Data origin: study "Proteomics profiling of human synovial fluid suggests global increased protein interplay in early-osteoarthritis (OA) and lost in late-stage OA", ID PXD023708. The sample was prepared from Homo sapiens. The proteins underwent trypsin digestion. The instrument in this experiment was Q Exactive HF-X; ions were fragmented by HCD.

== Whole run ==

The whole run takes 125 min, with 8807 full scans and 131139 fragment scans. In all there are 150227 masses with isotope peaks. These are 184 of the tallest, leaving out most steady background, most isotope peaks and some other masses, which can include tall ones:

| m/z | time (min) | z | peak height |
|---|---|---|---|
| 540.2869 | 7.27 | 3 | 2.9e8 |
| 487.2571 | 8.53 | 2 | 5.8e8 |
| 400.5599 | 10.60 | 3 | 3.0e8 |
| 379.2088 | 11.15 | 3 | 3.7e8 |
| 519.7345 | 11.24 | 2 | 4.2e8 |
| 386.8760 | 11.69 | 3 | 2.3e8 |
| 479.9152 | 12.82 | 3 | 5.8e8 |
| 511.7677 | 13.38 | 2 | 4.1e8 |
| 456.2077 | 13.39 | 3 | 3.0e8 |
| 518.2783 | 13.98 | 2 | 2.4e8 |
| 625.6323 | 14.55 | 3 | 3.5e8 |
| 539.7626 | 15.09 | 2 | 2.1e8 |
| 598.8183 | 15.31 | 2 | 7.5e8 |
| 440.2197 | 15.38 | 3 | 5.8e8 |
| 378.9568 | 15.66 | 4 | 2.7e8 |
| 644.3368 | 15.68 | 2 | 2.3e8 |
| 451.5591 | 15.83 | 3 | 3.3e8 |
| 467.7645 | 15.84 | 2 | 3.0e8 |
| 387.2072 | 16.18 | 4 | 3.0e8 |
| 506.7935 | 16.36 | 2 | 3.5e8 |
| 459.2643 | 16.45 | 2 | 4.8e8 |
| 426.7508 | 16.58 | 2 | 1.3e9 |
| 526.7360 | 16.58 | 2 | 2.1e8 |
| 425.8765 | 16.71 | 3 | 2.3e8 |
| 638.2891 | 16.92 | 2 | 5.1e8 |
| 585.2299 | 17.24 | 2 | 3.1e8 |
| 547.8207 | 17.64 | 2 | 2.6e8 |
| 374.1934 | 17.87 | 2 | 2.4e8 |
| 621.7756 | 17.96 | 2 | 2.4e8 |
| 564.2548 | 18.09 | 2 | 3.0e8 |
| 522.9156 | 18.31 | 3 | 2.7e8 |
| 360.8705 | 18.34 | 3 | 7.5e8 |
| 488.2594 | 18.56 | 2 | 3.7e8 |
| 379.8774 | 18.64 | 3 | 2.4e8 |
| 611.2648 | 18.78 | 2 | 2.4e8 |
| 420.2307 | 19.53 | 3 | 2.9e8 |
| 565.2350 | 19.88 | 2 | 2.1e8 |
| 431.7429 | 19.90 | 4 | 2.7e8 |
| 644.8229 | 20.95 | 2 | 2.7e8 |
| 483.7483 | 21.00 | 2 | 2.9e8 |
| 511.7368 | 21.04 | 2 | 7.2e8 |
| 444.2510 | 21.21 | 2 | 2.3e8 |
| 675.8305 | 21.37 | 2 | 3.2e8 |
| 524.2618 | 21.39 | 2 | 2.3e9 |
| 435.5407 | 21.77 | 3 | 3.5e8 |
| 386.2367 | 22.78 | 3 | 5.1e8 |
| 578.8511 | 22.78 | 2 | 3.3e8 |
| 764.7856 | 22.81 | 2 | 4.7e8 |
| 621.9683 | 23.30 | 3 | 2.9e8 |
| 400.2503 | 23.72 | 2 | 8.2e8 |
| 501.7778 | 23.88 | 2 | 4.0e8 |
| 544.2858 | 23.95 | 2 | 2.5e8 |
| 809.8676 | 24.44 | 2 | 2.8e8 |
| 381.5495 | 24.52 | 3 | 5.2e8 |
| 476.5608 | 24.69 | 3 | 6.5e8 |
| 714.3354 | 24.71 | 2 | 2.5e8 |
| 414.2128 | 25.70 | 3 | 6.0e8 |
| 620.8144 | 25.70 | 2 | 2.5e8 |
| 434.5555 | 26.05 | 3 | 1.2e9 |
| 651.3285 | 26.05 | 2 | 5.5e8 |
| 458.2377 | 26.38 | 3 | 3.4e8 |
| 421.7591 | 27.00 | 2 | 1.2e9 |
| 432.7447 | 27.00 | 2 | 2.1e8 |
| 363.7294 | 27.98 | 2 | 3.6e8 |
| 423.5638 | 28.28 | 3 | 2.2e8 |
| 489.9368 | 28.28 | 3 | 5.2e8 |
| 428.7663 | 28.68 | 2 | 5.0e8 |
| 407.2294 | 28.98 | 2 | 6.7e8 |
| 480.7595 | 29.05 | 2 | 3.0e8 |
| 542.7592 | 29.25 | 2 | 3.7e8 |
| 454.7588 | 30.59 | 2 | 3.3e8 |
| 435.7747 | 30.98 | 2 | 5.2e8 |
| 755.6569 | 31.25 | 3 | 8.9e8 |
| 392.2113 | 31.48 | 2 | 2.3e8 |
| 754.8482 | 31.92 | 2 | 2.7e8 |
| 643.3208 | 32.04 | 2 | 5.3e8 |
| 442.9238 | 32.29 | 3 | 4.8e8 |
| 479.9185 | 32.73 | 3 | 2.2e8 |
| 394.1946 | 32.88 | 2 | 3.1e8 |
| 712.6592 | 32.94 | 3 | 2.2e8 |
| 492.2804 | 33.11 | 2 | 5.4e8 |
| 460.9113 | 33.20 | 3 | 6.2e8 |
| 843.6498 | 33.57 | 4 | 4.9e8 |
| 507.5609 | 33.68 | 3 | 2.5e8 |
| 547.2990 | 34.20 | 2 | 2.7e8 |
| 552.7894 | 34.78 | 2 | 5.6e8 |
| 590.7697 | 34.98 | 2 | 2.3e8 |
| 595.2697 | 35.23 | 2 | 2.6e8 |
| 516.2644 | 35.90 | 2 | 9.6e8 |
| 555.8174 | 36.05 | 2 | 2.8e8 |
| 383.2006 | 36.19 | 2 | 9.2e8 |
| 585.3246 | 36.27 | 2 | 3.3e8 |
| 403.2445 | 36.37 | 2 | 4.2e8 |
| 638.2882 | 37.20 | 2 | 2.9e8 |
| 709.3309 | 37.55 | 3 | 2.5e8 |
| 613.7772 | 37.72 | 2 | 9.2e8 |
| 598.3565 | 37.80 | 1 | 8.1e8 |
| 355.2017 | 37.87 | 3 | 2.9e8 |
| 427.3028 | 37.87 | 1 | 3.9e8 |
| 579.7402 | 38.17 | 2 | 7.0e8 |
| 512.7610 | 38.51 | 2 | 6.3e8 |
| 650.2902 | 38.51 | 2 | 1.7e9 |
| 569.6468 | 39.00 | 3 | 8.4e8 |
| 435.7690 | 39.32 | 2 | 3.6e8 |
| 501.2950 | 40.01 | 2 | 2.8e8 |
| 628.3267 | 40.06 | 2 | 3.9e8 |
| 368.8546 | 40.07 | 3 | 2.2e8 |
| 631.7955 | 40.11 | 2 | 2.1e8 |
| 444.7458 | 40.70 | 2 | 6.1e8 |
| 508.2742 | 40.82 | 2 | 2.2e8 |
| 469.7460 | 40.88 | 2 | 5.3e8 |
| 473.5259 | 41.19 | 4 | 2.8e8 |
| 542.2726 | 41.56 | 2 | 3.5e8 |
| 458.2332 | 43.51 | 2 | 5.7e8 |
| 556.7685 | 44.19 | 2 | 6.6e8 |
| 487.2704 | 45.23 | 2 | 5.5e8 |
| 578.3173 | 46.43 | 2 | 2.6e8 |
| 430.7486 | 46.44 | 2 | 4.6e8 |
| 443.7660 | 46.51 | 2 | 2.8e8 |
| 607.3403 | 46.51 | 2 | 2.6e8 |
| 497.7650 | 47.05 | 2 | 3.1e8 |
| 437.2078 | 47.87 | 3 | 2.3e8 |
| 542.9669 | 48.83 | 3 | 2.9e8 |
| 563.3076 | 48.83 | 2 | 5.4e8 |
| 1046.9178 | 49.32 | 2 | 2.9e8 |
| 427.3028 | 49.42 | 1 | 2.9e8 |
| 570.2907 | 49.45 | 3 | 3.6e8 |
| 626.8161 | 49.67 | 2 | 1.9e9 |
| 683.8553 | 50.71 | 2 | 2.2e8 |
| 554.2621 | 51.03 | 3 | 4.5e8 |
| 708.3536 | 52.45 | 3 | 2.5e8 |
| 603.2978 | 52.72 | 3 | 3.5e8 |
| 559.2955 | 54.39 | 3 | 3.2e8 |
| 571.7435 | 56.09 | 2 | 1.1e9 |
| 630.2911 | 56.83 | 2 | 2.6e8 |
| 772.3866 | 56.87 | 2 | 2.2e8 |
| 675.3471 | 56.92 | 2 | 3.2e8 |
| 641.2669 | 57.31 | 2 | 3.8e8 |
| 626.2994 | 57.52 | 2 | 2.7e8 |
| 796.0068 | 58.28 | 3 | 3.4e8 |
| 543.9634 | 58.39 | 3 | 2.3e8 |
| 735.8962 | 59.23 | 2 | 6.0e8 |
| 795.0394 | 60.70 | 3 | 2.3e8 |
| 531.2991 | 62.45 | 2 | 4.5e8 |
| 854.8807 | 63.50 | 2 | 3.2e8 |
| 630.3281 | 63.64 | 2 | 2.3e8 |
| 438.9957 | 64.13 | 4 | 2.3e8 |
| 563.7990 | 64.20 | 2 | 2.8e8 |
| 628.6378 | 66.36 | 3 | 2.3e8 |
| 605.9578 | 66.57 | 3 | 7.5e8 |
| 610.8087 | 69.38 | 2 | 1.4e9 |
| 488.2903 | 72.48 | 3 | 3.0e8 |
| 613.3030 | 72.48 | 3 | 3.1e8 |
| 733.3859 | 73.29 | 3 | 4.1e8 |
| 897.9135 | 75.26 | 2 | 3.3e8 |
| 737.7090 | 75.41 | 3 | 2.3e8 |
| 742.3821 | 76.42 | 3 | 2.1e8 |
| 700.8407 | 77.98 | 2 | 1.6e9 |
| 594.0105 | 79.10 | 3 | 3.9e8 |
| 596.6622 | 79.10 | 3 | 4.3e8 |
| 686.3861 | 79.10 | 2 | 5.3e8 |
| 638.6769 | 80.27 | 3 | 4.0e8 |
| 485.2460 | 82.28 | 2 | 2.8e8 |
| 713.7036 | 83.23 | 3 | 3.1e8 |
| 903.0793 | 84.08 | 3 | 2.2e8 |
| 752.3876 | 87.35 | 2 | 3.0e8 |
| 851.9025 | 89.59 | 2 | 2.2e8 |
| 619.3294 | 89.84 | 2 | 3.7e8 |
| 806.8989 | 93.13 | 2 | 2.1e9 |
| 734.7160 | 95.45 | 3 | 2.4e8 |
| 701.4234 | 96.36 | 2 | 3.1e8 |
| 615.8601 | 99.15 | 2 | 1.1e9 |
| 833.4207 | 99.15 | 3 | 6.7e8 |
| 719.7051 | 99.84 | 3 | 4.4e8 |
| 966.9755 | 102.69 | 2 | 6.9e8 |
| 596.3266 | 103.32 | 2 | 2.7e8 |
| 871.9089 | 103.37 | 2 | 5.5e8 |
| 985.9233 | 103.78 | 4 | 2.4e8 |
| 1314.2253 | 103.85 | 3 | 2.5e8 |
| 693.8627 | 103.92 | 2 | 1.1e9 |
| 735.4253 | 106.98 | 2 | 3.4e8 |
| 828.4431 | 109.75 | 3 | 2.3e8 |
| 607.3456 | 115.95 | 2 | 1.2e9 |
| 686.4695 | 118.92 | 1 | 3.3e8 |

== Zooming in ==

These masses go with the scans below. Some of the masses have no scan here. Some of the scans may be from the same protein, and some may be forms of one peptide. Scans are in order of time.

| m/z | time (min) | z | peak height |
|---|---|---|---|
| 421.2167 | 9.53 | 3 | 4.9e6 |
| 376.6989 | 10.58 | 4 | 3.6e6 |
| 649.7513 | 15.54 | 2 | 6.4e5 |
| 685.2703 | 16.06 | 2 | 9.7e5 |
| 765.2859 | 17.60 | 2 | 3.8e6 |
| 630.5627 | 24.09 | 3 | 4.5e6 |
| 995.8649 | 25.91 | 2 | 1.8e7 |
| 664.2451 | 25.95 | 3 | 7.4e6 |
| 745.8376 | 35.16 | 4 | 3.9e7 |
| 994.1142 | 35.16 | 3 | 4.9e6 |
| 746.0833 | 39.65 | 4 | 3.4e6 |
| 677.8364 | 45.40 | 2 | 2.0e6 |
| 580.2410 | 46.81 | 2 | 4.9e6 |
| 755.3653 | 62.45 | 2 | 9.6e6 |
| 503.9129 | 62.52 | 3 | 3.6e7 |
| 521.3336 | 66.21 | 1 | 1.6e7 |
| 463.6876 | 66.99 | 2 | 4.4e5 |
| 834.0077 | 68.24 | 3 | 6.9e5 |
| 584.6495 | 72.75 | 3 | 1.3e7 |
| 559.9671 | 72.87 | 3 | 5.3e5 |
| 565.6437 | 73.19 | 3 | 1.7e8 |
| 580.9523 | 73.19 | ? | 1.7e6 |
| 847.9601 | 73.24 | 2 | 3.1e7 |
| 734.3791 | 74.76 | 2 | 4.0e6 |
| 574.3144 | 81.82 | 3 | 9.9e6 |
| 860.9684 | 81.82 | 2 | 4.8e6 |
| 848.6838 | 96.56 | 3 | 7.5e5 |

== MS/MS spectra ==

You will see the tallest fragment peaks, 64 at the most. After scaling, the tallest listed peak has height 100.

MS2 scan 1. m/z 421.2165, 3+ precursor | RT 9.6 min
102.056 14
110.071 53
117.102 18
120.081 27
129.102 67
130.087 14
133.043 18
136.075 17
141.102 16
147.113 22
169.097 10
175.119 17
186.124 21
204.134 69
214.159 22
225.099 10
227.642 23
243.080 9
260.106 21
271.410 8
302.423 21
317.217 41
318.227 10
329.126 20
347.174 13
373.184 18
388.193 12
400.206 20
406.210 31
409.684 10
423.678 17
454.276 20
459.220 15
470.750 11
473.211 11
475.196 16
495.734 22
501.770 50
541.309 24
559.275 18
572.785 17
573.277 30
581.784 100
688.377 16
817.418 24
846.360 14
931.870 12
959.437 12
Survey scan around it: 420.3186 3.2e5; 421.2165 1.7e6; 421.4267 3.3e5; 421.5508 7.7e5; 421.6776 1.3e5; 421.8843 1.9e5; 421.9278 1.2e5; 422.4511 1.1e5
Top candidate: VC[Carbamidomethyl]K[Carbamidomethyl]EFSHLGK (0.75)
Labelled peaks:
- y9++, 581.784
- y2, 204.134
- y1-H2O, 129.102
- H immonium, 110.071
- y8++, 501.770
- y3, 317.217
- y9-NH3++, 573.277
- F immonium, 120.081
- y7, 817.418
- y5, 541.309
- y4++, 227.642
- y1, 147.113
- y2-H2O, 186.124
- b2, 260.106
- y7-H2O++, 400.206
- y4, 454.276
- C(cam) immonium, 133.043
- y9-H2O++, 572.785
- C[Carbamidomethyl]K[Carbamidomethyl]E internal, 475.196
- y6, 688.377
- E immonium, 102.056
- y1-NH3, 130.087
- y9+++, 388.193
- b7++, 473.211
- SH internal, 225.099

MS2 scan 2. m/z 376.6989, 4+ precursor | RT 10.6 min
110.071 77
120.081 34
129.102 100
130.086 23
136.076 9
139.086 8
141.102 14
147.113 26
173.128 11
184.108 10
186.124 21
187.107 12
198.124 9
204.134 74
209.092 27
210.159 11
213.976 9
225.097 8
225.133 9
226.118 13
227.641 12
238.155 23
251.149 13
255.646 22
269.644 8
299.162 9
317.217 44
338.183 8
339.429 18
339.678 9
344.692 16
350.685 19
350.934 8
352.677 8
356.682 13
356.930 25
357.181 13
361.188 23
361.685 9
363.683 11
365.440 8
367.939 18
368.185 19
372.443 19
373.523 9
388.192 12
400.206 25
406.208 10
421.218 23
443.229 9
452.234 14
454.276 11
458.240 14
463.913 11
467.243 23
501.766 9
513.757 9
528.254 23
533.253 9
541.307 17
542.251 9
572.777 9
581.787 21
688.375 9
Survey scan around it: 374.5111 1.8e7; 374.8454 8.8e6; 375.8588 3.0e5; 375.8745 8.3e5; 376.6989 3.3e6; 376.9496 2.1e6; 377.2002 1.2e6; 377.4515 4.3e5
Top candidate: NKVC[Carbamidomethyl]K[Carbamidomethyl]EFSHLGK (0.65) or NKVC[Carbamidomethyl]KE[Carbamidomethyl]FSHLGK (0.05)
The doubt is over which residue is modified.
Labelled peaks for the leading candidate:
- y1-H2O, 129.102
- H immonium, 110.071
- y2, 204.134
- y3, 317.217
- F immonium, 120.081
- y1, 147.113
- y7-H2O++, 400.206
- y1-NH3, 130.086
- y10+++, 421.218
- y2-H2O, 186.124
- y9++, 581.787
- precursor-NH3++++, 372.443
- y5, 541.307
- y6++, 344.692
- HL internal, 251.149
- b2-NH3, 226.118
- y9+++, 388.192
- y4++, 227.641
- y2-NH3, 187.107
- y4, 454.276
- y11+++, 463.913
- y6, 688.375
- b2-H2O, 225.133
- y8++, 501.766
- y9-H2O++, 572.777
- SHL internal, 338.183
- SH internal, 225.097

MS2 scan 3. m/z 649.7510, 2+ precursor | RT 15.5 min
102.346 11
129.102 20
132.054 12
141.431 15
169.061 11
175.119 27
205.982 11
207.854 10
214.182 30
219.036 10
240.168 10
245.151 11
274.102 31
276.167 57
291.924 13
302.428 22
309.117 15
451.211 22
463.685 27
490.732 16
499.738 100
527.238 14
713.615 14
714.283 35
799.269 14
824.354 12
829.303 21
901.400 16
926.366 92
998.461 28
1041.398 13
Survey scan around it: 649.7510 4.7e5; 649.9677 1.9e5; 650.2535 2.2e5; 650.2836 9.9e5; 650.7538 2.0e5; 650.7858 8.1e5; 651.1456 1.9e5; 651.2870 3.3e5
Top candidate: EGADPDC[Carbamidomethyl]YDTR (0.99)
Labelled peaks:
- y7, 926.366
- y2, 276.167
- y5, 714.283
- y7++, 463.685
- y1, 175.119
- y6, 829.303
- y8, 1041.398
- b2-H2O, 169.061

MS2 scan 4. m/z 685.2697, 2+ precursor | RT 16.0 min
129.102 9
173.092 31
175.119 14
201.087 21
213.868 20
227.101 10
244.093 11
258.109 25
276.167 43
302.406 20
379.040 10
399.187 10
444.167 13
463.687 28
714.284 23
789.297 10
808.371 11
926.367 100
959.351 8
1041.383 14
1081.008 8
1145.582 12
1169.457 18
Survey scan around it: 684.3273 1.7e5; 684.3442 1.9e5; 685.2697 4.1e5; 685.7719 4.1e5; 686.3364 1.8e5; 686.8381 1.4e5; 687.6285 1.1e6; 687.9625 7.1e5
Relative to scan 3, the neutral mass is about 71.04 Da heavier. Recurring here: that scan's y1, y2, y5, y7, y7++ and y8.
Top candidate: AEGADPDC[Carbamidomethyl]YDTR (0.99)
Labelled peaks:
- y7, 926.367
- y2, 276.167
- a2, 173.092
- y7++, 463.687
- b3, 258.109
- y5, 714.284
- b2, 201.087
- y10, 1169.457
- y1, 175.119
- y8, 1041.383
- b5, 444.167
- GAD internal, 244.093

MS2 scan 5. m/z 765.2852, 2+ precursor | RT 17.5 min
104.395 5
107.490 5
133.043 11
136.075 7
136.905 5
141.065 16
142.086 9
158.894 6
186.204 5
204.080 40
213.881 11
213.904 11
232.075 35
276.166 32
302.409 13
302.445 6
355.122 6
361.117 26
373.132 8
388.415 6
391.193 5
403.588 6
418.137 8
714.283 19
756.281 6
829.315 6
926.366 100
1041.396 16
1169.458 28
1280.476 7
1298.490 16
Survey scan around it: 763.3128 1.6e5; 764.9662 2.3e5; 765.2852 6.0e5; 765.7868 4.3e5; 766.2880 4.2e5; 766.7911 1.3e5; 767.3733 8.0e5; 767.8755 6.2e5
Relative to scan 4, this peptide measures about 160.03 Da heavier. Recurring here: scan 4's y2, y5, y7, y8 and y10. Moved by the same mass: that scan's b2 to 361.117 (b3 here), b3 to 418.137 (b4 here).
Top candidate: C[Carbamidomethyl]AEGADPDC[Carbamidomethyl]YDTR (0.99)
Labelled peaks:
- y7, 926.366
- a2, 204.080
- b2, 232.075
- y2, 276.166
- y10, 1169.458
- b3, 361.117
- y5, 714.283
- y11, 1298.490
- y8, 1041.396
- a1, 133.043
- b4, 418.137
- EGAD internal, 373.132
- y11-H2O, 1280.476
- Y immonium, 136.075
- precursor-H2O++, 756.281
- y6, 829.315
- y3, 391.193

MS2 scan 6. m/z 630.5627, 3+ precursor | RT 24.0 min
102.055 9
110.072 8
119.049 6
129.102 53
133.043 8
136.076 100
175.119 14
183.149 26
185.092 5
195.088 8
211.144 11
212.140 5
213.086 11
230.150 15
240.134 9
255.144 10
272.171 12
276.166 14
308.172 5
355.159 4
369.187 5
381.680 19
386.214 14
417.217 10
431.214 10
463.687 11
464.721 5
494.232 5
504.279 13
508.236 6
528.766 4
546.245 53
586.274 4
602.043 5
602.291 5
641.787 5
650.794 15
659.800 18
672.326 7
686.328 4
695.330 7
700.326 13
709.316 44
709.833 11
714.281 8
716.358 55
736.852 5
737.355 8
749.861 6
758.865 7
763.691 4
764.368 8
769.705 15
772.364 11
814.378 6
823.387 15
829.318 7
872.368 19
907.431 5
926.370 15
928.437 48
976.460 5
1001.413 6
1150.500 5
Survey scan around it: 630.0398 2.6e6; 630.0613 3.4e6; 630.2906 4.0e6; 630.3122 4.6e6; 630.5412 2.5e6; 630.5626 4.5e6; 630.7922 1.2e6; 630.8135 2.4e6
Against scan 5, this peptide measures about 360.11 Da heavier. The peaks in common include scan 5's y2, y5, y6 and y7.
Top candidate: EAC[Carbamidomethyl]C[Carbamidomethyl]AEGADPDC[Carbamidomethyl]YDTR (0.75)
Labelled peaks:
- Y immonium, 136.076
- y7, 926.370
- y1, 175.119
- y2, 276.166
- y7++, 463.687
- a1, 102.055
- y5, 714.281
- C(cam) immonium, 133.043
- y6, 829.318

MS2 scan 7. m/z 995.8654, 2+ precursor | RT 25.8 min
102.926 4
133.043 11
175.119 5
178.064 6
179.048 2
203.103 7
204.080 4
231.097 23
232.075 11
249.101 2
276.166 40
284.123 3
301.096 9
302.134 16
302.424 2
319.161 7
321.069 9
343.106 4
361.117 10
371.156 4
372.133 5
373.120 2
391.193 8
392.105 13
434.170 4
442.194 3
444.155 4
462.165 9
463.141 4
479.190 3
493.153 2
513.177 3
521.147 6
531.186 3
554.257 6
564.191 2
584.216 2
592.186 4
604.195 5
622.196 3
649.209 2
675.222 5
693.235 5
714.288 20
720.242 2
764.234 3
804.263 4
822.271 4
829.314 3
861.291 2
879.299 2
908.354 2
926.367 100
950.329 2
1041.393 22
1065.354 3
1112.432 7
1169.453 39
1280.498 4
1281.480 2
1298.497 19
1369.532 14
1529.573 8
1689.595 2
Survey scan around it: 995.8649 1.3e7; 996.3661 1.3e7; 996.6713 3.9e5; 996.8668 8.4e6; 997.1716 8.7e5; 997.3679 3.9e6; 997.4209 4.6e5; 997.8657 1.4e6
Against scan 5, the neutral mass is about 461.16 Da heavier. Shared peaks include that scan's y2, y3, y5, y6, y7, y8, y10 and y11. Shifted by that mass: that scan's b2 to 693.235 (b6 here), b3 to 822.271 (b7 here), b4 to 879.299 (b8 here).
Top candidate: TEAC[Carbamidomethyl]C[Carbamidomethyl]AEGADPDC[Carbamidomethyl]YDTR (0.99)
Labelled peaks:
- y7, 926.367
- y2, 276.166
- y10, 1169.453
- b2, 231.097
- y8, 1041.393
- y5, 714.288
- y11, 1298.497
- b3, 302.134
- y12, 1369.532
- AC[Carbamidomethyl]C[Carbamidomethyl] internal, 392.105
- AC[Carbamidomethyl] internal, 232.075
- C(cam) immonium, 133.043
- EAC[Carbamidomethyl] internal, 361.117
- C[Carbamidomethyl]C[Carbamidomethyl] internal, 321.069
- b4, 462.165
- y3, 391.193
- y13, 1529.573
- y9, 1112.432
- a2, 203.103
- EAC[Carbamidomethyl]C[Carbamidomethyl] internal, 521.147
- y4, 554.257
- b6-H2O, 675.222
- y1, 175.119
- b6, 693.235
- b7, 822.271
- a4, 434.170
- b7-H2O, 804.263
- b4-H2O, 444.155
- EAC[Carbamidomethyl]-H2O internal, 343.106
- AC[Carbamidomethyl]C[Carbamidomethyl]A internal, 463.141
- AC[Carbamidomethyl]-CO internal, 204.080
- b3-H2O, 284.123
- b5, 622.196
- y6, 829.314
- b10, 1065.354
- b8-H2O, 861.291
- y11-NH3, 1281.480
- PDC[Carbamidomethyl] internal, 373.120
- b8, 879.299
- y7-H2O, 908.354
- y14, 1689.595
- b9, 950.329

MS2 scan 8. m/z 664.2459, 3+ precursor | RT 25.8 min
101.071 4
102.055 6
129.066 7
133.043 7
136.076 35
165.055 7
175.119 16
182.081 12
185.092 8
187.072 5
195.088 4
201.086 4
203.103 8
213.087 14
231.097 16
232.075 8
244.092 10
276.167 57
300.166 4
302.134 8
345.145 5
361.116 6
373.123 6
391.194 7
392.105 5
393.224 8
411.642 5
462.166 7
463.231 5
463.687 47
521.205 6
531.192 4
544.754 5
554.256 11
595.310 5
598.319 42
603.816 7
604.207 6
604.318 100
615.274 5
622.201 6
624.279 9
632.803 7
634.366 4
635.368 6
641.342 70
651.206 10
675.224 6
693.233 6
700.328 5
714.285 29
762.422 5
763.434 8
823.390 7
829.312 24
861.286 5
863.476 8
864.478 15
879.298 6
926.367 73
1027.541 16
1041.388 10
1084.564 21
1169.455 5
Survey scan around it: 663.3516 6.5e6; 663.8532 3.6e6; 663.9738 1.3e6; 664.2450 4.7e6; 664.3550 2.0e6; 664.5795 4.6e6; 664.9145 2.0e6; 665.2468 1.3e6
The same neutral mass as scan 7, in a different charge state and at about the same time. The peaks in common include scan 7's y2, y3, y4, y5, y6, y7, y8 and y10.
Top candidate: TEAC[Carbamidomethyl]C[Carbamidomethyl]AEGADPDC[Carbamidomethyl]YDTR (0.99)
Labelled peaks:
- y7, 926.367
- y2, 276.167
- y7++, 463.687
- Y immonium, 136.076
- y5, 714.285
- y6, 829.312
- y1, 175.119
- b2, 231.097
- b2-H2O, 213.087
- y4, 554.256
- PDC[Carbamidomethyl]YD internal, 651.206
- GAD internal, 244.092
- y8, 1041.388
- AC[Carbamidomethyl] internal, 232.075
- a2, 203.103
- b3, 302.134
- b4, 462.166
- GA internal, 129.066
- C(cam) immonium, 133.043
- y3, 391.194
- b6-H2O, 675.224
- b6, 693.233
- E immonium, 102.055
- b8, 879.298
- EAC[Carbamidomethyl] internal, 361.116
- y8++, 521.205
- b5, 622.201
- y10, 1169.455
- AC[Carbamidomethyl]C[Carbamidomethyl] internal, 392.105
- b8-H2O, 861.286
- EG internal, 187.072
- EA internal, 201.086
- GA-CO internal, 101.071

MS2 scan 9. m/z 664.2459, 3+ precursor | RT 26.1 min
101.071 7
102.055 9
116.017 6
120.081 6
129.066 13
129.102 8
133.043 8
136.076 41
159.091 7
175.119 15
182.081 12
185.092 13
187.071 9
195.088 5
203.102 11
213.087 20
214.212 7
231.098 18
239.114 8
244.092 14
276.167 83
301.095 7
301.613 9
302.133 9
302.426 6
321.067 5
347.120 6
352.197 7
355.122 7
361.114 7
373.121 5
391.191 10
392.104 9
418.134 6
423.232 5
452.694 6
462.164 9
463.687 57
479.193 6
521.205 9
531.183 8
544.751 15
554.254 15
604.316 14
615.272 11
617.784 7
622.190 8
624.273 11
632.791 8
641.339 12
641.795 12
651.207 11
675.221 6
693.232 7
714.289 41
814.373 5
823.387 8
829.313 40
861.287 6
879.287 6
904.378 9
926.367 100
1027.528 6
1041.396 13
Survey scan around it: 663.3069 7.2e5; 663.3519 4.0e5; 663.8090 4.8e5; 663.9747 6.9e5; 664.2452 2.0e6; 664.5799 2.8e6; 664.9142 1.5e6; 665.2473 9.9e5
Same precursor as scan 8 and at about the same time. Recurring here: that scan's y3, y4, y5, y6, y7, y7++, y8 and y8++.
Top candidate: TEAC[Carbamidomethyl]C[Carbamidomethyl]AEGADPDC[Carbamidomethyl]YDTR (0.99)
Labelled peaks:
- y7, 926.367
- y2, 276.167
- y7++, 463.687
- y5, 714.289
- Y immonium, 136.076
- y6, 829.313
- b2-H2O, 213.087
- b2, 231.098
- y4, 554.254
- y1, 175.119
- GAD internal, 244.092
- y8, 1041.396
- GA internal, 129.066
- PDC[Carbamidomethyl]YD internal, 651.207
- a2, 203.102
- y3, 391.191
- E immonium, 102.055
- AC[Carbamidomethyl]C[Carbamidomethyl] internal, 392.104
- EG internal, 187.071
- b4, 462.164
- b3, 302.133
- y8++, 521.205
- C(cam) immonium, 133.043
- b5, 622.190
- b6, 693.232
- EAC[Carbamidomethyl] internal, 361.114
- GA-CO internal, 101.071
- b6-H2O, 675.221
- b8-H2O, 861.287
- b8, 879.287
- C[Carbamidomethyl]C[Carbamidomethyl] internal, 321.067

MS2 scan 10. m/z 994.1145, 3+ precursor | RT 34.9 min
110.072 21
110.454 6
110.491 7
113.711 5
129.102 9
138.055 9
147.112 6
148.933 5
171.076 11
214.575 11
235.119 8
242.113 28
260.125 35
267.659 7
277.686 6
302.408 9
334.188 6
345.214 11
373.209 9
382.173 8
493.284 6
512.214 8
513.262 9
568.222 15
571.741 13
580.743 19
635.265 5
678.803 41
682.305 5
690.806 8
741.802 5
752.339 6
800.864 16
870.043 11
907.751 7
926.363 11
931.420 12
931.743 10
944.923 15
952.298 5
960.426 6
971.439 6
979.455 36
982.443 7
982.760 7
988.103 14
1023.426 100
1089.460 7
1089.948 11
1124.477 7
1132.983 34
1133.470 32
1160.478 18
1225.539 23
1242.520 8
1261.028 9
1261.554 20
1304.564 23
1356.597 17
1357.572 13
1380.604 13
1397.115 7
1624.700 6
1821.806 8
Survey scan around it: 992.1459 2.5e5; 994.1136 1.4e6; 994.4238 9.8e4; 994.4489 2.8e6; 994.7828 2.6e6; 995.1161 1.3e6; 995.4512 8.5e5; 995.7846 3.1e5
Top candidate: TSALSAK[Carbamidomethyl]SC[Carbamidomethyl]ESNSPFPVHPGTAEC[Carbamidomethyl]C[Carbamidomethyl]TK (0.90)
Labelled peaks:
- y9, 1023.426
- y12++, 678.803
- b18++, 979.455
- b3, 260.125
- y20++, 1132.983
- b3-H2O, 242.113
- y21++, 1225.539
- y23++, 1304.564
- H immonium, 110.072
- y10++, 580.743
- y10, 1160.478
- y12, 1356.597
- y14++, 800.864
- y4, 568.222
- y17++, 944.923
- precursor-H2O+++, 988.103
- y10-H2O++, 571.741
- b13, 1380.604
- y25+++, 931.420
- b2-H2O, 171.076
- a4, 345.214
- y8, 926.363
- y1-H2O, 129.102
- y22++, 1261.028
- b6-H2O, 513.262
- b4, 373.209
- b13++, 690.806
- HP internal, 235.119
- y11-NH3, 1242.520
- y9++, 512.214
- y19++, 1089.460
- y20-NH3++, 1124.477
- y13++, 752.339
- PVH internal, 334.188
- b15, 1624.700
- y1, 147.112
- y26+++, 960.426
- b13-NH3++, 682.305

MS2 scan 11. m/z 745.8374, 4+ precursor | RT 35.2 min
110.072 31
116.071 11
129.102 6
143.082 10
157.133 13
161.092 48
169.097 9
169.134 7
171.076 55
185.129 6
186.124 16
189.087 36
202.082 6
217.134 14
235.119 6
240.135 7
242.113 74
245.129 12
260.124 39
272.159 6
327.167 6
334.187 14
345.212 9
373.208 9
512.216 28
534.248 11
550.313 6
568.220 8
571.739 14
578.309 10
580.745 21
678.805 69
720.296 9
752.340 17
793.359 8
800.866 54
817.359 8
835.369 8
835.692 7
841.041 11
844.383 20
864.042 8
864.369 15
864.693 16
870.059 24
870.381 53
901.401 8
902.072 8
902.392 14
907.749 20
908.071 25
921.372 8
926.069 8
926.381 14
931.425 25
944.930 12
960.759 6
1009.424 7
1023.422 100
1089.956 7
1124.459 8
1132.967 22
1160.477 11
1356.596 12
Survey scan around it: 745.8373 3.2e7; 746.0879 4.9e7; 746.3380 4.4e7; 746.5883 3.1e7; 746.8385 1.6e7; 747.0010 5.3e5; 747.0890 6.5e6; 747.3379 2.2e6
The same neutral mass as scan 10, in a different charge state and at about the same time. The peaks in common include scan 10's y10++, y12, y12++, y13++, y14++, y17++, y20++ and y25+++.
Top candidate: TSALSAK[Carbamidomethyl]SC[Carbamidomethyl]ESNSPFPVHPGTAEC[Carbamidomethyl]C[Carbamidomethyl]TK (0.85)
Labelled peaks:
- y9, 1023.422
- b3-H2O, 242.113
- y12++, 678.805
- b2-H2O, 171.076
- y14++, 800.866
- a2, 161.092
- b3, 260.124
- b2, 189.087
- H immonium, 110.072
- y9++, 512.216
- y25+++, 931.425
- y23+++, 870.059
- y20++, 1132.967
- y10++, 580.745
- y15++, 844.383
- y24+++, 907.749
- y13++, 752.340
- PVH internal, 334.187
- PF-CO internal, 217.134
- y10-H2O++, 571.739
- y8, 926.381
- AL-CO internal, 157.133
- y12, 1356.596
- y17++, 944.930
- PF internal, 245.129
- y10, 1160.477
- y14+++, 534.248
- y2-NH3++, 116.071
- y22+++, 841.041
- PFPVH internal, 578.309
- b4, 373.208
- a4, 345.212
- y15-H2O++, 835.369
- y20-NH3++, 1124.459
- y4, 568.220
- y21+++, 817.359
- y16++, 901.401
- y18++, 1009.424
- y1-H2O, 129.102
- AL internal, 185.129
- PGTA internal, 327.167
- SAL internal, 272.159
- HP internal, 235.119
- SN internal, 202.082

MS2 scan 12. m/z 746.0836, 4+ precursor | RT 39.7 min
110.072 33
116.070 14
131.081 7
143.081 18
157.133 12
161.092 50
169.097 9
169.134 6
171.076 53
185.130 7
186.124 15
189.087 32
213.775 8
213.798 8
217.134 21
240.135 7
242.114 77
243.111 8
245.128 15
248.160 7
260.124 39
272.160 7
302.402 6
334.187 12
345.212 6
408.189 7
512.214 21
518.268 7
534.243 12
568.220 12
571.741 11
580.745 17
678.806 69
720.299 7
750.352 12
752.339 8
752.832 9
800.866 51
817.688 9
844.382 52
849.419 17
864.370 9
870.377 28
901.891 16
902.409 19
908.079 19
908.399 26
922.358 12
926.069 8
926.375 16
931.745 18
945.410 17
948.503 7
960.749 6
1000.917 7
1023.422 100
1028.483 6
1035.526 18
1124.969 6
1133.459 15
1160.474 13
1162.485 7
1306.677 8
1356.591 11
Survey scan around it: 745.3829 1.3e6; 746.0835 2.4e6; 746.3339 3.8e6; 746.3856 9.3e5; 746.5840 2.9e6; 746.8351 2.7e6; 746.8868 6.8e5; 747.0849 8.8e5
Relative to scan 10, the neutral mass is about 0.98 Da heavier. Recurring here: that scan's y9, y9++, y10, y10++, y12, y12++, y13++ and y14++. Shifted by that mass, divided by the ion's charge: scan 10's y25+++ to 931.745, y26+++ to 960.749.
Top candidate: TSALSAK[Carboxymethyl]SC[Carbamidomethyl]ESNSPFPVHPGTAEC[Carbamidomethyl]C[Carbamidomethyl]TK (0.65)
Labelled peaks:
- y9, 1023.422
- b3-H2O, 242.114
- y12++, 678.806
- b2-H2O, 171.076
- y15++, 844.382
- y14++, 800.866
- a2, 161.092
- b3, 260.124
- H immonium, 110.072
- b2, 189.087
- y23+++, 870.377
- y9++, 512.214
- PF-CO internal, 217.134
- b17-H2O++, 902.409
- y24+++, 908.079
- y25+++, 931.745
- y10++, 580.745
- y8, 926.375
- PF internal, 245.128
- y2-NH3++, 116.070
- y10, 1160.474
- y14+++, 534.243
- AL-CO internal, 157.133
- PVH internal, 334.187
- y4, 568.220
- y10-H2O++, 571.741
- y12, 1356.591
- y21+++, 817.688
- y13++, 752.339
- SAL internal, 272.160
- b11-H2O, 1162.485
- y18-NH3++, 1000.917
- y3, 408.189
- y2, 248.160
- AL internal, 185.130
- y26+++, 960.749
- b19++, 1028.483

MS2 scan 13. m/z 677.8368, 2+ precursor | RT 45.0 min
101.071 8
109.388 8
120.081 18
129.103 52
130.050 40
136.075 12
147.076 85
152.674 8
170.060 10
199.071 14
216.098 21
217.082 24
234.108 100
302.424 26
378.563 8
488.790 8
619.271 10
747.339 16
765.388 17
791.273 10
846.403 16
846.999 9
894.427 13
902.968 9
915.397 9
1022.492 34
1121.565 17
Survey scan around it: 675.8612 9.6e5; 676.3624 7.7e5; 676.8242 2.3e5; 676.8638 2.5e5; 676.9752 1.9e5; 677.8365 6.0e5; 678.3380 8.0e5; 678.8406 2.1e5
Top candidate: KFPSGTFEQVSQ (0.90)
Labelled peaks:
- y2, 234.108
- y1, 147.076
- y1-NH3, 130.050
- b9, 1022.492
- y2-NH3, 217.082
- y2-H2O, 216.098
- F immonium, 120.081
- b7, 765.388
- b10, 1121.565
- b8, 894.427
- PSGTFE internal, 619.271
- Q immonium, 101.071

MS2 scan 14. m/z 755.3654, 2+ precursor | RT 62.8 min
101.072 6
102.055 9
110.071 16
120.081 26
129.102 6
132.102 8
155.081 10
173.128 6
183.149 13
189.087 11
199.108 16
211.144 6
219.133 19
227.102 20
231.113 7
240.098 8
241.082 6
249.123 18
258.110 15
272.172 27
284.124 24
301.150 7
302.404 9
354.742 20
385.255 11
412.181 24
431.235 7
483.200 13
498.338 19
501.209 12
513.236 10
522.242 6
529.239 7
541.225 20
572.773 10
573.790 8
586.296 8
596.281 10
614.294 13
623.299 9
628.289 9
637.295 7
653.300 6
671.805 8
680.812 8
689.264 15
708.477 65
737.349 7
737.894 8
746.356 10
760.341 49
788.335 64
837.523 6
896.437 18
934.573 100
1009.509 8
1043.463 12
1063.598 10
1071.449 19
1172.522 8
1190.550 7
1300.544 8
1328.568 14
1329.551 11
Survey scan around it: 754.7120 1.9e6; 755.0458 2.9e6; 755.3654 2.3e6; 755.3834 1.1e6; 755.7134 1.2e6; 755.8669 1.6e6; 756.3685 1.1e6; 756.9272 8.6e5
Top candidate: EFSHLGKEDFTSL (0.99)
Labelled peaks:
- F immonium, 120.081
- y2, 219.133
- y8, 896.437
- a2, 249.123
- H immonium, 110.071
- b4-H2O, 483.200
- b5, 614.294
- b4, 501.209
- b9, 1043.463
- b9-H2O++, 513.236
- precursor-H2O++, 746.356
- b5-H2O, 596.281
- a1, 102.055
- y10++, 573.790
- b12-H2O++, 680.812
- y9, 1009.509
- y1, 132.102
- a5, 586.296
- b10-H2O, 1172.522
- b11-H2O++, 637.295
- b10, 1190.550
- b6-H2O, 653.300
- b9++, 522.242

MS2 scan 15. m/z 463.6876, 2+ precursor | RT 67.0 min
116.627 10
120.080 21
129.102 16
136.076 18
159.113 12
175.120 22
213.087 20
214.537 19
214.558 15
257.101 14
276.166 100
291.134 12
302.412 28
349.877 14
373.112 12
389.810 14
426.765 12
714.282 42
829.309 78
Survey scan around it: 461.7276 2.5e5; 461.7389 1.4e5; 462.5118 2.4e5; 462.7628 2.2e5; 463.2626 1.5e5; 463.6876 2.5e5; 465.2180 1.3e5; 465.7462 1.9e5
Against scan 3, this peptide measures about 372.13 Da lighter. Shared peaks include that scan's y1, y2, y5 and y6.
Top candidate: PDC[Carbamidomethyl]YDTR (0.98)
Labelled peaks:
- y2, 276.166
- y6, 829.309
- y5, 714.282
- y1, 175.120
- b2, 213.087
- Y immonium, 136.076
- b3, 373.112

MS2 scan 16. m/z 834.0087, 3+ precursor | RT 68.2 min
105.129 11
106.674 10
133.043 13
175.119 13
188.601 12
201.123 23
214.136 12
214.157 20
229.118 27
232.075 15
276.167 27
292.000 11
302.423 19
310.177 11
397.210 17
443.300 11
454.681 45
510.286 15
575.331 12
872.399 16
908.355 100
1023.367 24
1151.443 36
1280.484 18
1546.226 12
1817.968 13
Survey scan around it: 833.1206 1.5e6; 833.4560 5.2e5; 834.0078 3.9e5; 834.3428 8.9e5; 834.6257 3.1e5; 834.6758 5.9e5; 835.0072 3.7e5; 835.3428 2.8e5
Top candidate: EVVSLTEAC[Carbamidomethyl]C[Carbamidomethyl]AEGADPD[Dehydrated]C[Carbamidomethyl]YDTR (0.20) or EVVSLTEAC[Carbamidomethyl]C[Carbamidomethyl]AEGADPDC[Carbamidomethyl]YD[Dehydrated]TR (0.20)
The doubt is over which residue is modified.
Labelled peaks for the leading candidate:
- y7, 908.355
- y7++, 454.681
- y10, 1151.443
- y2, 276.167
- b2, 229.118
- a2, 201.123
- y11, 1280.484
- b4-H2O, 397.210
- AC[Carbamidomethyl] internal, 232.075
- C(cam) immonium, 133.043
- y1, 175.119
- b3-H2O, 310.177

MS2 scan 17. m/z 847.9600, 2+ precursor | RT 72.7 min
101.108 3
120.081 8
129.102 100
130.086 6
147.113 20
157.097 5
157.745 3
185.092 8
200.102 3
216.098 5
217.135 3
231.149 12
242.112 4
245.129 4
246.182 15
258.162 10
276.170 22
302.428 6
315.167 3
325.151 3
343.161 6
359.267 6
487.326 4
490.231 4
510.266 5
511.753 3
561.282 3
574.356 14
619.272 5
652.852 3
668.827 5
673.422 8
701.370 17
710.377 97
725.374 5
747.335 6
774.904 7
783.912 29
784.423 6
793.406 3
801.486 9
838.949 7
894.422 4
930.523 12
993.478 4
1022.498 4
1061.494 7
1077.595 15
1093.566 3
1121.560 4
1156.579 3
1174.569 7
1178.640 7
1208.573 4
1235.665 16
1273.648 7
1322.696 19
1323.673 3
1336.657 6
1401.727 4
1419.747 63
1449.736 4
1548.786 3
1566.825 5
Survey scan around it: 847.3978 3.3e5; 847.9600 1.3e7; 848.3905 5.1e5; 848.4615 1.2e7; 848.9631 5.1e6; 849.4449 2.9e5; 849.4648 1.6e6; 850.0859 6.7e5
Against scan 13, the neutral mass is about 340.25 Da heavier. Shared peaks include that scan's b8, b9 and b10. Moved by the same mass: scan 13's y1 to 487.326 (y4 here), y2 to 574.356 (y5 here).
Top candidate: KFPSGTFEQVSQLVK (0.99)
Labelled peaks:
- y1-H2O, 129.102
- y13++, 710.377
- y13, 1419.747
- y14++, 783.912
- b2, 276.170
- y1, 147.113
- y12, 1322.696
- y13-H2O++, 701.370
- y11, 1235.665
- y9, 1077.595
- y2, 246.182
- y5, 574.356
- y8, 930.523
- b2-H2O, 258.162
- y7, 801.486
- y6, 673.422
- PS internal, 185.092
- F immonium, 120.081
- precursor-H2O++, 838.949
- b14++, 774.904
- y10, 1178.640
- y1-NH3, 130.086
- PSGT internal, 343.161
- y3, 359.267
- b12, 1336.657
- y14, 1566.825
- PS-CO internal, 157.097
- b13++, 725.374
- PSGTFE internal, 619.272
- SQ internal, 216.098
- b12++, 668.827
- b9, 1022.498
- y13-H2O, 1401.727
- b13, 1449.736
- b10, 1121.560
- b8, 894.422
- b11, 1208.573
- PSGTF internal, 490.231
- y4, 487.326
- PSG internal, 242.112
- FP internal, 245.129
- b9++, 511.753
- b14, 1548.786
- QVS internal, 315.167
- FP-CO internal, 217.135
- b10++, 561.282
- y12-H2O++, 652.852
- a10, 1093.566
- a1, 101.108

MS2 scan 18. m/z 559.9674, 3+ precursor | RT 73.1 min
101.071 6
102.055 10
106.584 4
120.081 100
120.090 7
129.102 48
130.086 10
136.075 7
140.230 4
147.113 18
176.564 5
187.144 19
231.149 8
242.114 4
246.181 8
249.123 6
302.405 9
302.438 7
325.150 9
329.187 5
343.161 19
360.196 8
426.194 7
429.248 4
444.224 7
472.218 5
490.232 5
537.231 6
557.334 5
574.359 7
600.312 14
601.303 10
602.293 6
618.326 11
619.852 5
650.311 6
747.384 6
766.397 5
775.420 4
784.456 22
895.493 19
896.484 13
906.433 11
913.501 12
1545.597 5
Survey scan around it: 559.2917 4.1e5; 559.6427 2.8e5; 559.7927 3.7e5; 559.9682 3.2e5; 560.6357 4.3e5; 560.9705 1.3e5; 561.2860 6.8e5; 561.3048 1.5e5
Top candidate: KFPSGTFEQ[Ammonia-loss]VSQLVK (0.30) or KFPSGTFEQVSQ[Ammonia-loss]LVK (0.05)
The doubt is over which residue is modified.
Labelled peaks for the leading candidate:
- F immonium, 120.081
- y1-H2O, 129.102
- y7, 784.456
- y8-H2O, 895.493
- PSGT internal, 343.161
- y1, 147.113
- b6-H2O, 600.312
- y8, 913.501
- b6, 618.326
- E immonium, 102.055
- y1-NH3, 130.086
- b6-NH3, 601.303
- y2, 246.181
- y5, 574.359
- TF internal, 249.123
- b7-H2O, 747.384
- Q immonium, 101.071
- PSGTF internal, 490.232
- b14++, 766.397
- y5-NH3, 557.334
- PSG internal, 242.114

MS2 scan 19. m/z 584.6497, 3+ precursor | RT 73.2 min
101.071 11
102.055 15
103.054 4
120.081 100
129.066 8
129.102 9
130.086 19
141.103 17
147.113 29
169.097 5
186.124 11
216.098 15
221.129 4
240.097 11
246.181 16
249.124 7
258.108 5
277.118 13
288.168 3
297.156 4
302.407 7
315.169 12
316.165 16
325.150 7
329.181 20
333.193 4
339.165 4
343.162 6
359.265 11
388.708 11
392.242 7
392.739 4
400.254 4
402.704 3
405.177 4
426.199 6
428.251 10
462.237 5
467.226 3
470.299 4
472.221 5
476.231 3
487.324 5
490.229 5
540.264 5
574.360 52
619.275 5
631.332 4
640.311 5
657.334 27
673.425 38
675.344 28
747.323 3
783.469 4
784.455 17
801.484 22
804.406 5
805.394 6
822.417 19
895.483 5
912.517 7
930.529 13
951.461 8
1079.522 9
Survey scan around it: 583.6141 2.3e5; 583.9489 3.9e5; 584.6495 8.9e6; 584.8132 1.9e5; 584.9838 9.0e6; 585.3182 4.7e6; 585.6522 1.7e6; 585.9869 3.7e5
Relative to scan 17, this peptide measures about 57.02 Da heavier. The peaks in common include scan 17's y1, y2, y3, y4, y5, y6, y7 and y8. Shifted by that mass, divided by the ion's charge: scan 17's b2 to 333.193, b8 to 951.461, b9 to 1079.522, b9++ to 540.264.
Top candidate: K[Carbamidomethyl]FPSGTFEQVSQLVK (0.70) or [Carbamidomethyl]-KFPSGTFEQVSQLVK (0.20)
The doubt is over which residue is modified.
Labelled peaks for the leading candidate:
- F immonium, 120.081
- y5, 574.360
- y6, 673.425
- y1, 147.113
- b6, 675.344
- b6-H2O, 657.334
- y7, 801.484
- SQL internal, 329.181
- b7, 822.417
- y1-NH3, 130.086
- y7-NH3, 784.455
- b2-NH3, 316.165
- y2, 246.181
- E immonium, 102.055
- SQ internal, 216.098
- y8, 930.529
- FE internal, 277.118
- QVS internal, 315.169
- Q immonium, 101.071
- EQ-H2O internal, 240.097
- y3, 359.265
- VSQL internal, 428.251
- b9, 1079.522
- y1-H2O, 129.102
- b8, 951.461
- y7-H2O++, 392.242
- TF internal, 249.124
- y8-H2O, 912.517
- b7-NH3, 805.394
- PSGT internal, 343.162
- b9++, 540.264
- EQ internal, 258.108
- PSGTFE internal, 619.275
- b7-H2O, 804.406
- y4, 487.324
- PSGTF internal, 490.229
- b2, 333.193
- QVS-H2O internal, 297.156
- y7-H2O, 783.469
- y4-NH3, 470.299
- FEQ internal, 405.177
- TF-CO internal, 221.129
- y7-NH3++, 392.739
- b8++, 476.231
- b8-H2O++, 467.226
- b7-H2O++, 402.704

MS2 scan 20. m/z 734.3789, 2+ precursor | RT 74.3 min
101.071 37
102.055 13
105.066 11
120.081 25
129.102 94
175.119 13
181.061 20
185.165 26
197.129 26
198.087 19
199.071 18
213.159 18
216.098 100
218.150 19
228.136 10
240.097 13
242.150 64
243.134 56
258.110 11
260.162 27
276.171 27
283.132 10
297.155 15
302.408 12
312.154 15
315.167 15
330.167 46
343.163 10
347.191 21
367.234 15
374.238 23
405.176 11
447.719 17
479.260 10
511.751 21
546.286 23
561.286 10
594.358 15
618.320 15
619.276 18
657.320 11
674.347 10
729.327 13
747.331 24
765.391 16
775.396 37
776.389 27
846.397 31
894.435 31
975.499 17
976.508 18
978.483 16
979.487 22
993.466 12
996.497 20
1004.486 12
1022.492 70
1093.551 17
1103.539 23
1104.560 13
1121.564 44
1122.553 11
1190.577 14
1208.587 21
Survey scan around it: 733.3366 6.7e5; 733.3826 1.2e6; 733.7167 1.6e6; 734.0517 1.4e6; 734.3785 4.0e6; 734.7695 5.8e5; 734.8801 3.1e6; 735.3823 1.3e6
Compared with scan 13, the neutral mass is about 113.08 Da heavier. Shared peaks include scan 13's b7, b8, b9 and b10. Moved by the same mass: scan 13's y1 to 260.162 (y2 here), y2 to 347.191 (y3 here).
Top candidate: KFPSGTFEQVSQL (0.99)
Labelled peaks:
- b9, 1022.492
- y2-H2O, 242.150
- y2-NH3, 243.134
- y3-NH3, 330.167
- b10, 1121.564
- Q immonium, 101.071
- b8, 894.435
- y2, 260.162
- b2, 276.171
- F immonium, 120.081
- b10-H2O, 1103.539
- b9++, 511.751
- y3, 347.191
- b11, 1208.587
- PSGTFE internal, 619.276
- b8++, 447.719
- b7, 765.391
- b6, 618.320
- QVS internal, 315.167
- QVS-H2O internal, 297.155
- b11-H2O, 1190.577
- E immonium, 102.055
- b9-H2O, 1004.486
- FEQ internal, 405.176
- b10++, 561.286
- PSGT internal, 343.163

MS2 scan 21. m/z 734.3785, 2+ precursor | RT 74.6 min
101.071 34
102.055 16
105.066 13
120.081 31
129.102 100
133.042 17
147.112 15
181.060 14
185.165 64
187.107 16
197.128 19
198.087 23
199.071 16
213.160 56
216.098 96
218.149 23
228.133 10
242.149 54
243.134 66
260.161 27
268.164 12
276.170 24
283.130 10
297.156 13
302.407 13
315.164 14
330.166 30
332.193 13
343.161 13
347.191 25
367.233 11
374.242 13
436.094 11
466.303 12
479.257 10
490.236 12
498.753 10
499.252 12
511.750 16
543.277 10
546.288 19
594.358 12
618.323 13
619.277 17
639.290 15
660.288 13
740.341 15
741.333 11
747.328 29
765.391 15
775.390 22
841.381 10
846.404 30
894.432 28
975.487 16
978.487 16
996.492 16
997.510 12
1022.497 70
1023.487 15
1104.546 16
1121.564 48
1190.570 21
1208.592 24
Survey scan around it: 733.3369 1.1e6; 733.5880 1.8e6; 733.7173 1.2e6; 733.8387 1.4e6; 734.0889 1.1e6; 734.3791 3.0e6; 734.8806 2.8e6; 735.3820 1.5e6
The same precursor as scan 20 and at about the same time. The peaks in common include that scan's b7, b8, b9, b9++, b10, b11, y2 and y3.
Top candidate: KFPSGTFEQVSQL (0.99)
Labelled peaks:
- b9, 1022.497
- y2-NH3, 243.134
- y2-H2O, 242.149
- b10, 1121.564
- Q immonium, 101.071
- F immonium, 120.081
- y3-NH3, 330.166
- b8, 894.432
- y2, 260.161
- y3, 347.191
- b2, 276.170
- b11, 1208.592
- b11-H2O, 1190.570
- b9++, 511.750
- E immonium, 102.055
- b7, 765.391
- QVS internal, 315.164
- PSGT internal, 343.161
- QVS-H2O internal, 297.156
- b6, 618.323

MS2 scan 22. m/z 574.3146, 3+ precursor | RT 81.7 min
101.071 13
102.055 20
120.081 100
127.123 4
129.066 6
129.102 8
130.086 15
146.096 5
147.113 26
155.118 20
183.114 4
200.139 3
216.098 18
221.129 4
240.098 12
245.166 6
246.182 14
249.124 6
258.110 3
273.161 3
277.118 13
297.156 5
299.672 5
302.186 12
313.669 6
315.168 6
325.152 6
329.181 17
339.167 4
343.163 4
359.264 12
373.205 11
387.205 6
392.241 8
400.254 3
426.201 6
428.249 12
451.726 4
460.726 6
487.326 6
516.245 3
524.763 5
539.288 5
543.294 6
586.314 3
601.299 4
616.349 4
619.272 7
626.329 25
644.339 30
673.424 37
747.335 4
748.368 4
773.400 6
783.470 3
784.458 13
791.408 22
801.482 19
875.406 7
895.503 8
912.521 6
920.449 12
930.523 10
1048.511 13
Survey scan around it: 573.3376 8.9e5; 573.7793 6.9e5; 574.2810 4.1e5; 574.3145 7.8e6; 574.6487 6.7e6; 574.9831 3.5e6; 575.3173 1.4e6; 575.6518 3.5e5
Against scan 17, this peptide measures about 26.02 Da heavier. Shared peaks include scan 17's y1, y2, y3, y4, y6, y7 and y8. Shifted by that mass, divided by the ion's charge: that scan's b2 to 302.186, b8 to 920.449, b9 to 1048.511, b9++ to 524.763.
Top candidate: [Delta:H(2)C(2)]-KFPSGTFEQVSQLVK (0.90)
Labelled peaks:
- F immonium, 120.081
- y6, 673.424
- b6, 644.339
- y1, 147.113
- b6-H2O, 626.329
- b7, 791.408
- E immonium, 102.055
- b1, 155.118
- y7, 801.482
- SQ internal, 216.098
- SQL internal, 329.181
- y1-NH3, 130.086
- y2, 246.182
- y7-NH3, 784.458
- Q immonium, 101.071
- FE internal, 277.118
- b9, 1048.511
- VSQL internal, 428.249
- y3, 359.264
- EQ-H2O internal, 240.098
- b2, 302.186
- b8, 920.449
- y8, 930.523
- y7-H2O++, 392.241
- y1-H2O, 129.102
- PSGTFE internal, 619.272
- b6-H2O++, 313.669
- b7-H2O++, 387.205
- b8++, 460.726
- TF internal, 249.124
- b5, 543.294
- b7-H2O, 773.400
- y4, 487.326
- y8-H2O, 912.521
- QVS internal, 315.168
- QVS-H2O internal, 297.156
- b9++, 524.763
- TF-CO internal, 221.129
- PSGT internal, 343.163
- a6, 616.349
- a1, 127.123
- b8-H2O++, 451.726
- b9-NH3++, 516.245
- EQ internal, 258.110
- y7-H2O, 783.470

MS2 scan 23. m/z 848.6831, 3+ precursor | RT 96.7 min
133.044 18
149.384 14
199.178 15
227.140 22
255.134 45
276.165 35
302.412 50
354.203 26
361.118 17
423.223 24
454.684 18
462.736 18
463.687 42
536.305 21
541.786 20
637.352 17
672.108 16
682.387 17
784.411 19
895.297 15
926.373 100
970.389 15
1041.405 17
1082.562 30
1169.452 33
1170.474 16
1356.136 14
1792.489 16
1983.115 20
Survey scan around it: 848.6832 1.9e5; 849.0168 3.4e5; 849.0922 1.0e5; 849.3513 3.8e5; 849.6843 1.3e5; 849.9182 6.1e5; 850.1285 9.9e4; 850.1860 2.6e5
Top candidate: [Delta:H(2)C(2)]-EVVSLTEAC[Carbamidomethyl]C[Carbamidomethyl]AEGADPDC[Carbamidomethyl]YDTR (0.40)
Labelled peaks:
- y7, 926.373
- b2, 255.134
- y7++, 463.687
- y2, 276.165
- y10, 1169.452
- b3, 354.203
- b4-H2O, 423.223
- a2, 227.140
- b5-H2O, 536.305
- b7, 784.411
- y7-H2O++, 454.684
- C(cam) immonium, 133.044
- b6-H2O, 637.352
- y8, 1041.405
- EAC[Carbamidomethyl] internal, 361.118

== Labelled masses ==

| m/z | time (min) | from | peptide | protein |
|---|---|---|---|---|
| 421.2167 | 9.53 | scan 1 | VC[Carbamidomethyl]K[Carbamidomethyl]EFSHLGK (uncertain) | GC, if the peptide is right |
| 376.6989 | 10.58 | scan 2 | NKVC[Carbamidomethyl]K[Carbamidomethyl]EFSHLGK (uncertain) | GC, if the peptide is right |
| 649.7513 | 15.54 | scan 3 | EGADPDC[Carbamidomethyl]YDTR | GC |
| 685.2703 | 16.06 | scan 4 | AEGADPDC[Carbamidomethyl]YDTR | GC |
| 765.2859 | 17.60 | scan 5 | C[Carbamidomethyl]AEGADPDC[Carbamidomethyl]YDTR | GC |
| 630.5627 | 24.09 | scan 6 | EAC[Carbamidomethyl]C[Carbamidomethyl]AEGADPDC[Carbamidomethyl]YDTR (uncertain) | GC, if the peptide is right |
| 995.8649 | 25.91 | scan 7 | TEAC[Carbamidomethyl]C[Carbamidomethyl]AEGADPDC[Carbamidomethyl]YDTR | GC |
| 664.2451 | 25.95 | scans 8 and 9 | TEAC[Carbamidomethyl]C[Carbamidomethyl]AEGADPDC[Carbamidomethyl]YDTR | GC |
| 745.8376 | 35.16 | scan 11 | TSALSAK[Carbamidomethyl]SC[Carbamidomethyl]ESNSPFPVHPGTAEC[Carbamidomethyl]C[Carbamidomethyl]TK | GC |
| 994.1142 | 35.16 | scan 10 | TSALSAK[Carbamidomethyl]SC[Carbamidomethyl]ESNSPFPVHPGTAEC[Carbamidomethyl]C[Carbamidomethyl]TK | GC |
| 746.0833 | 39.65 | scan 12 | TSALSAK[Carboxymethyl]SC[Carbamidomethyl]ESNSPFPVHPGTAEC[Carbamidomethyl]C[Carbamidomethyl]TK (uncertain) | GC, if the peptide is right |
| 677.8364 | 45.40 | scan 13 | KFPSGTFEQVSQ | GC |
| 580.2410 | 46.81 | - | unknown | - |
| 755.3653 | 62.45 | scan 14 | EFSHLGKEDFTSL | GC |
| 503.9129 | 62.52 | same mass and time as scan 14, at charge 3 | EFSHLGKEDFTSL | GC |
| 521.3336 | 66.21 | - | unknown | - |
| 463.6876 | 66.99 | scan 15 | PDC[Carbamidomethyl]YDTR | GC |
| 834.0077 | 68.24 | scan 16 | EVVSLTEAC[Carbamidomethyl]C[Carbamidomethyl]AEGADPD[Dehydrated]C[Carbamidomethyl]YDTR (only a guess) | GC, if the peptide is right |
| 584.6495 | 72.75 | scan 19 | K[Carbamidomethyl]FPSGTFEQVSQLVK (site uncertain) | GC |
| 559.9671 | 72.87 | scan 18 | KFPSGTFEQ[Ammonia-loss]VSQLVK (only a guess) | GC, if the peptide is right |
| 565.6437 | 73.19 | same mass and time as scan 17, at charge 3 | KFPSGTFEQVSQLVK | GC |
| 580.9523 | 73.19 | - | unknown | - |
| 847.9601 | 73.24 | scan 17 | KFPSGTFEQVSQLVK | GC |
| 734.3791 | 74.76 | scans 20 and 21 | KFPSGTFEQVSQL | GC |
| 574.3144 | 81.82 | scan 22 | [Delta:H(2)C(2)]-KFPSGTFEQVSQLVK | GC |
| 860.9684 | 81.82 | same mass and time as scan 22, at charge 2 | [Delta:H(2)C(2)]-KFPSGTFEQVSQLVK | GC |
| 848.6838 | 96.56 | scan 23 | [Delta:H(2)C(2)]-EVVSLTEAC[Carbamidomethyl]C[Carbamidomethyl]AEGADPDC[Carbamidomethyl]YDTR (only a guess) | GC, if the peptide is right |

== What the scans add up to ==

- Scans 3, 4, 5, 7, 8, 9, 10, 11, 13, 14, 15, 17, 19, 20, 21 and 22: 10 peptides of Vitamin D-binding protein (GC, P02774). These scans cover residues 31-43, 51-65 and 71-114 of its 474 residues. Scans 1, 2, 6, 12, 16, 18 and 23 may belong here too.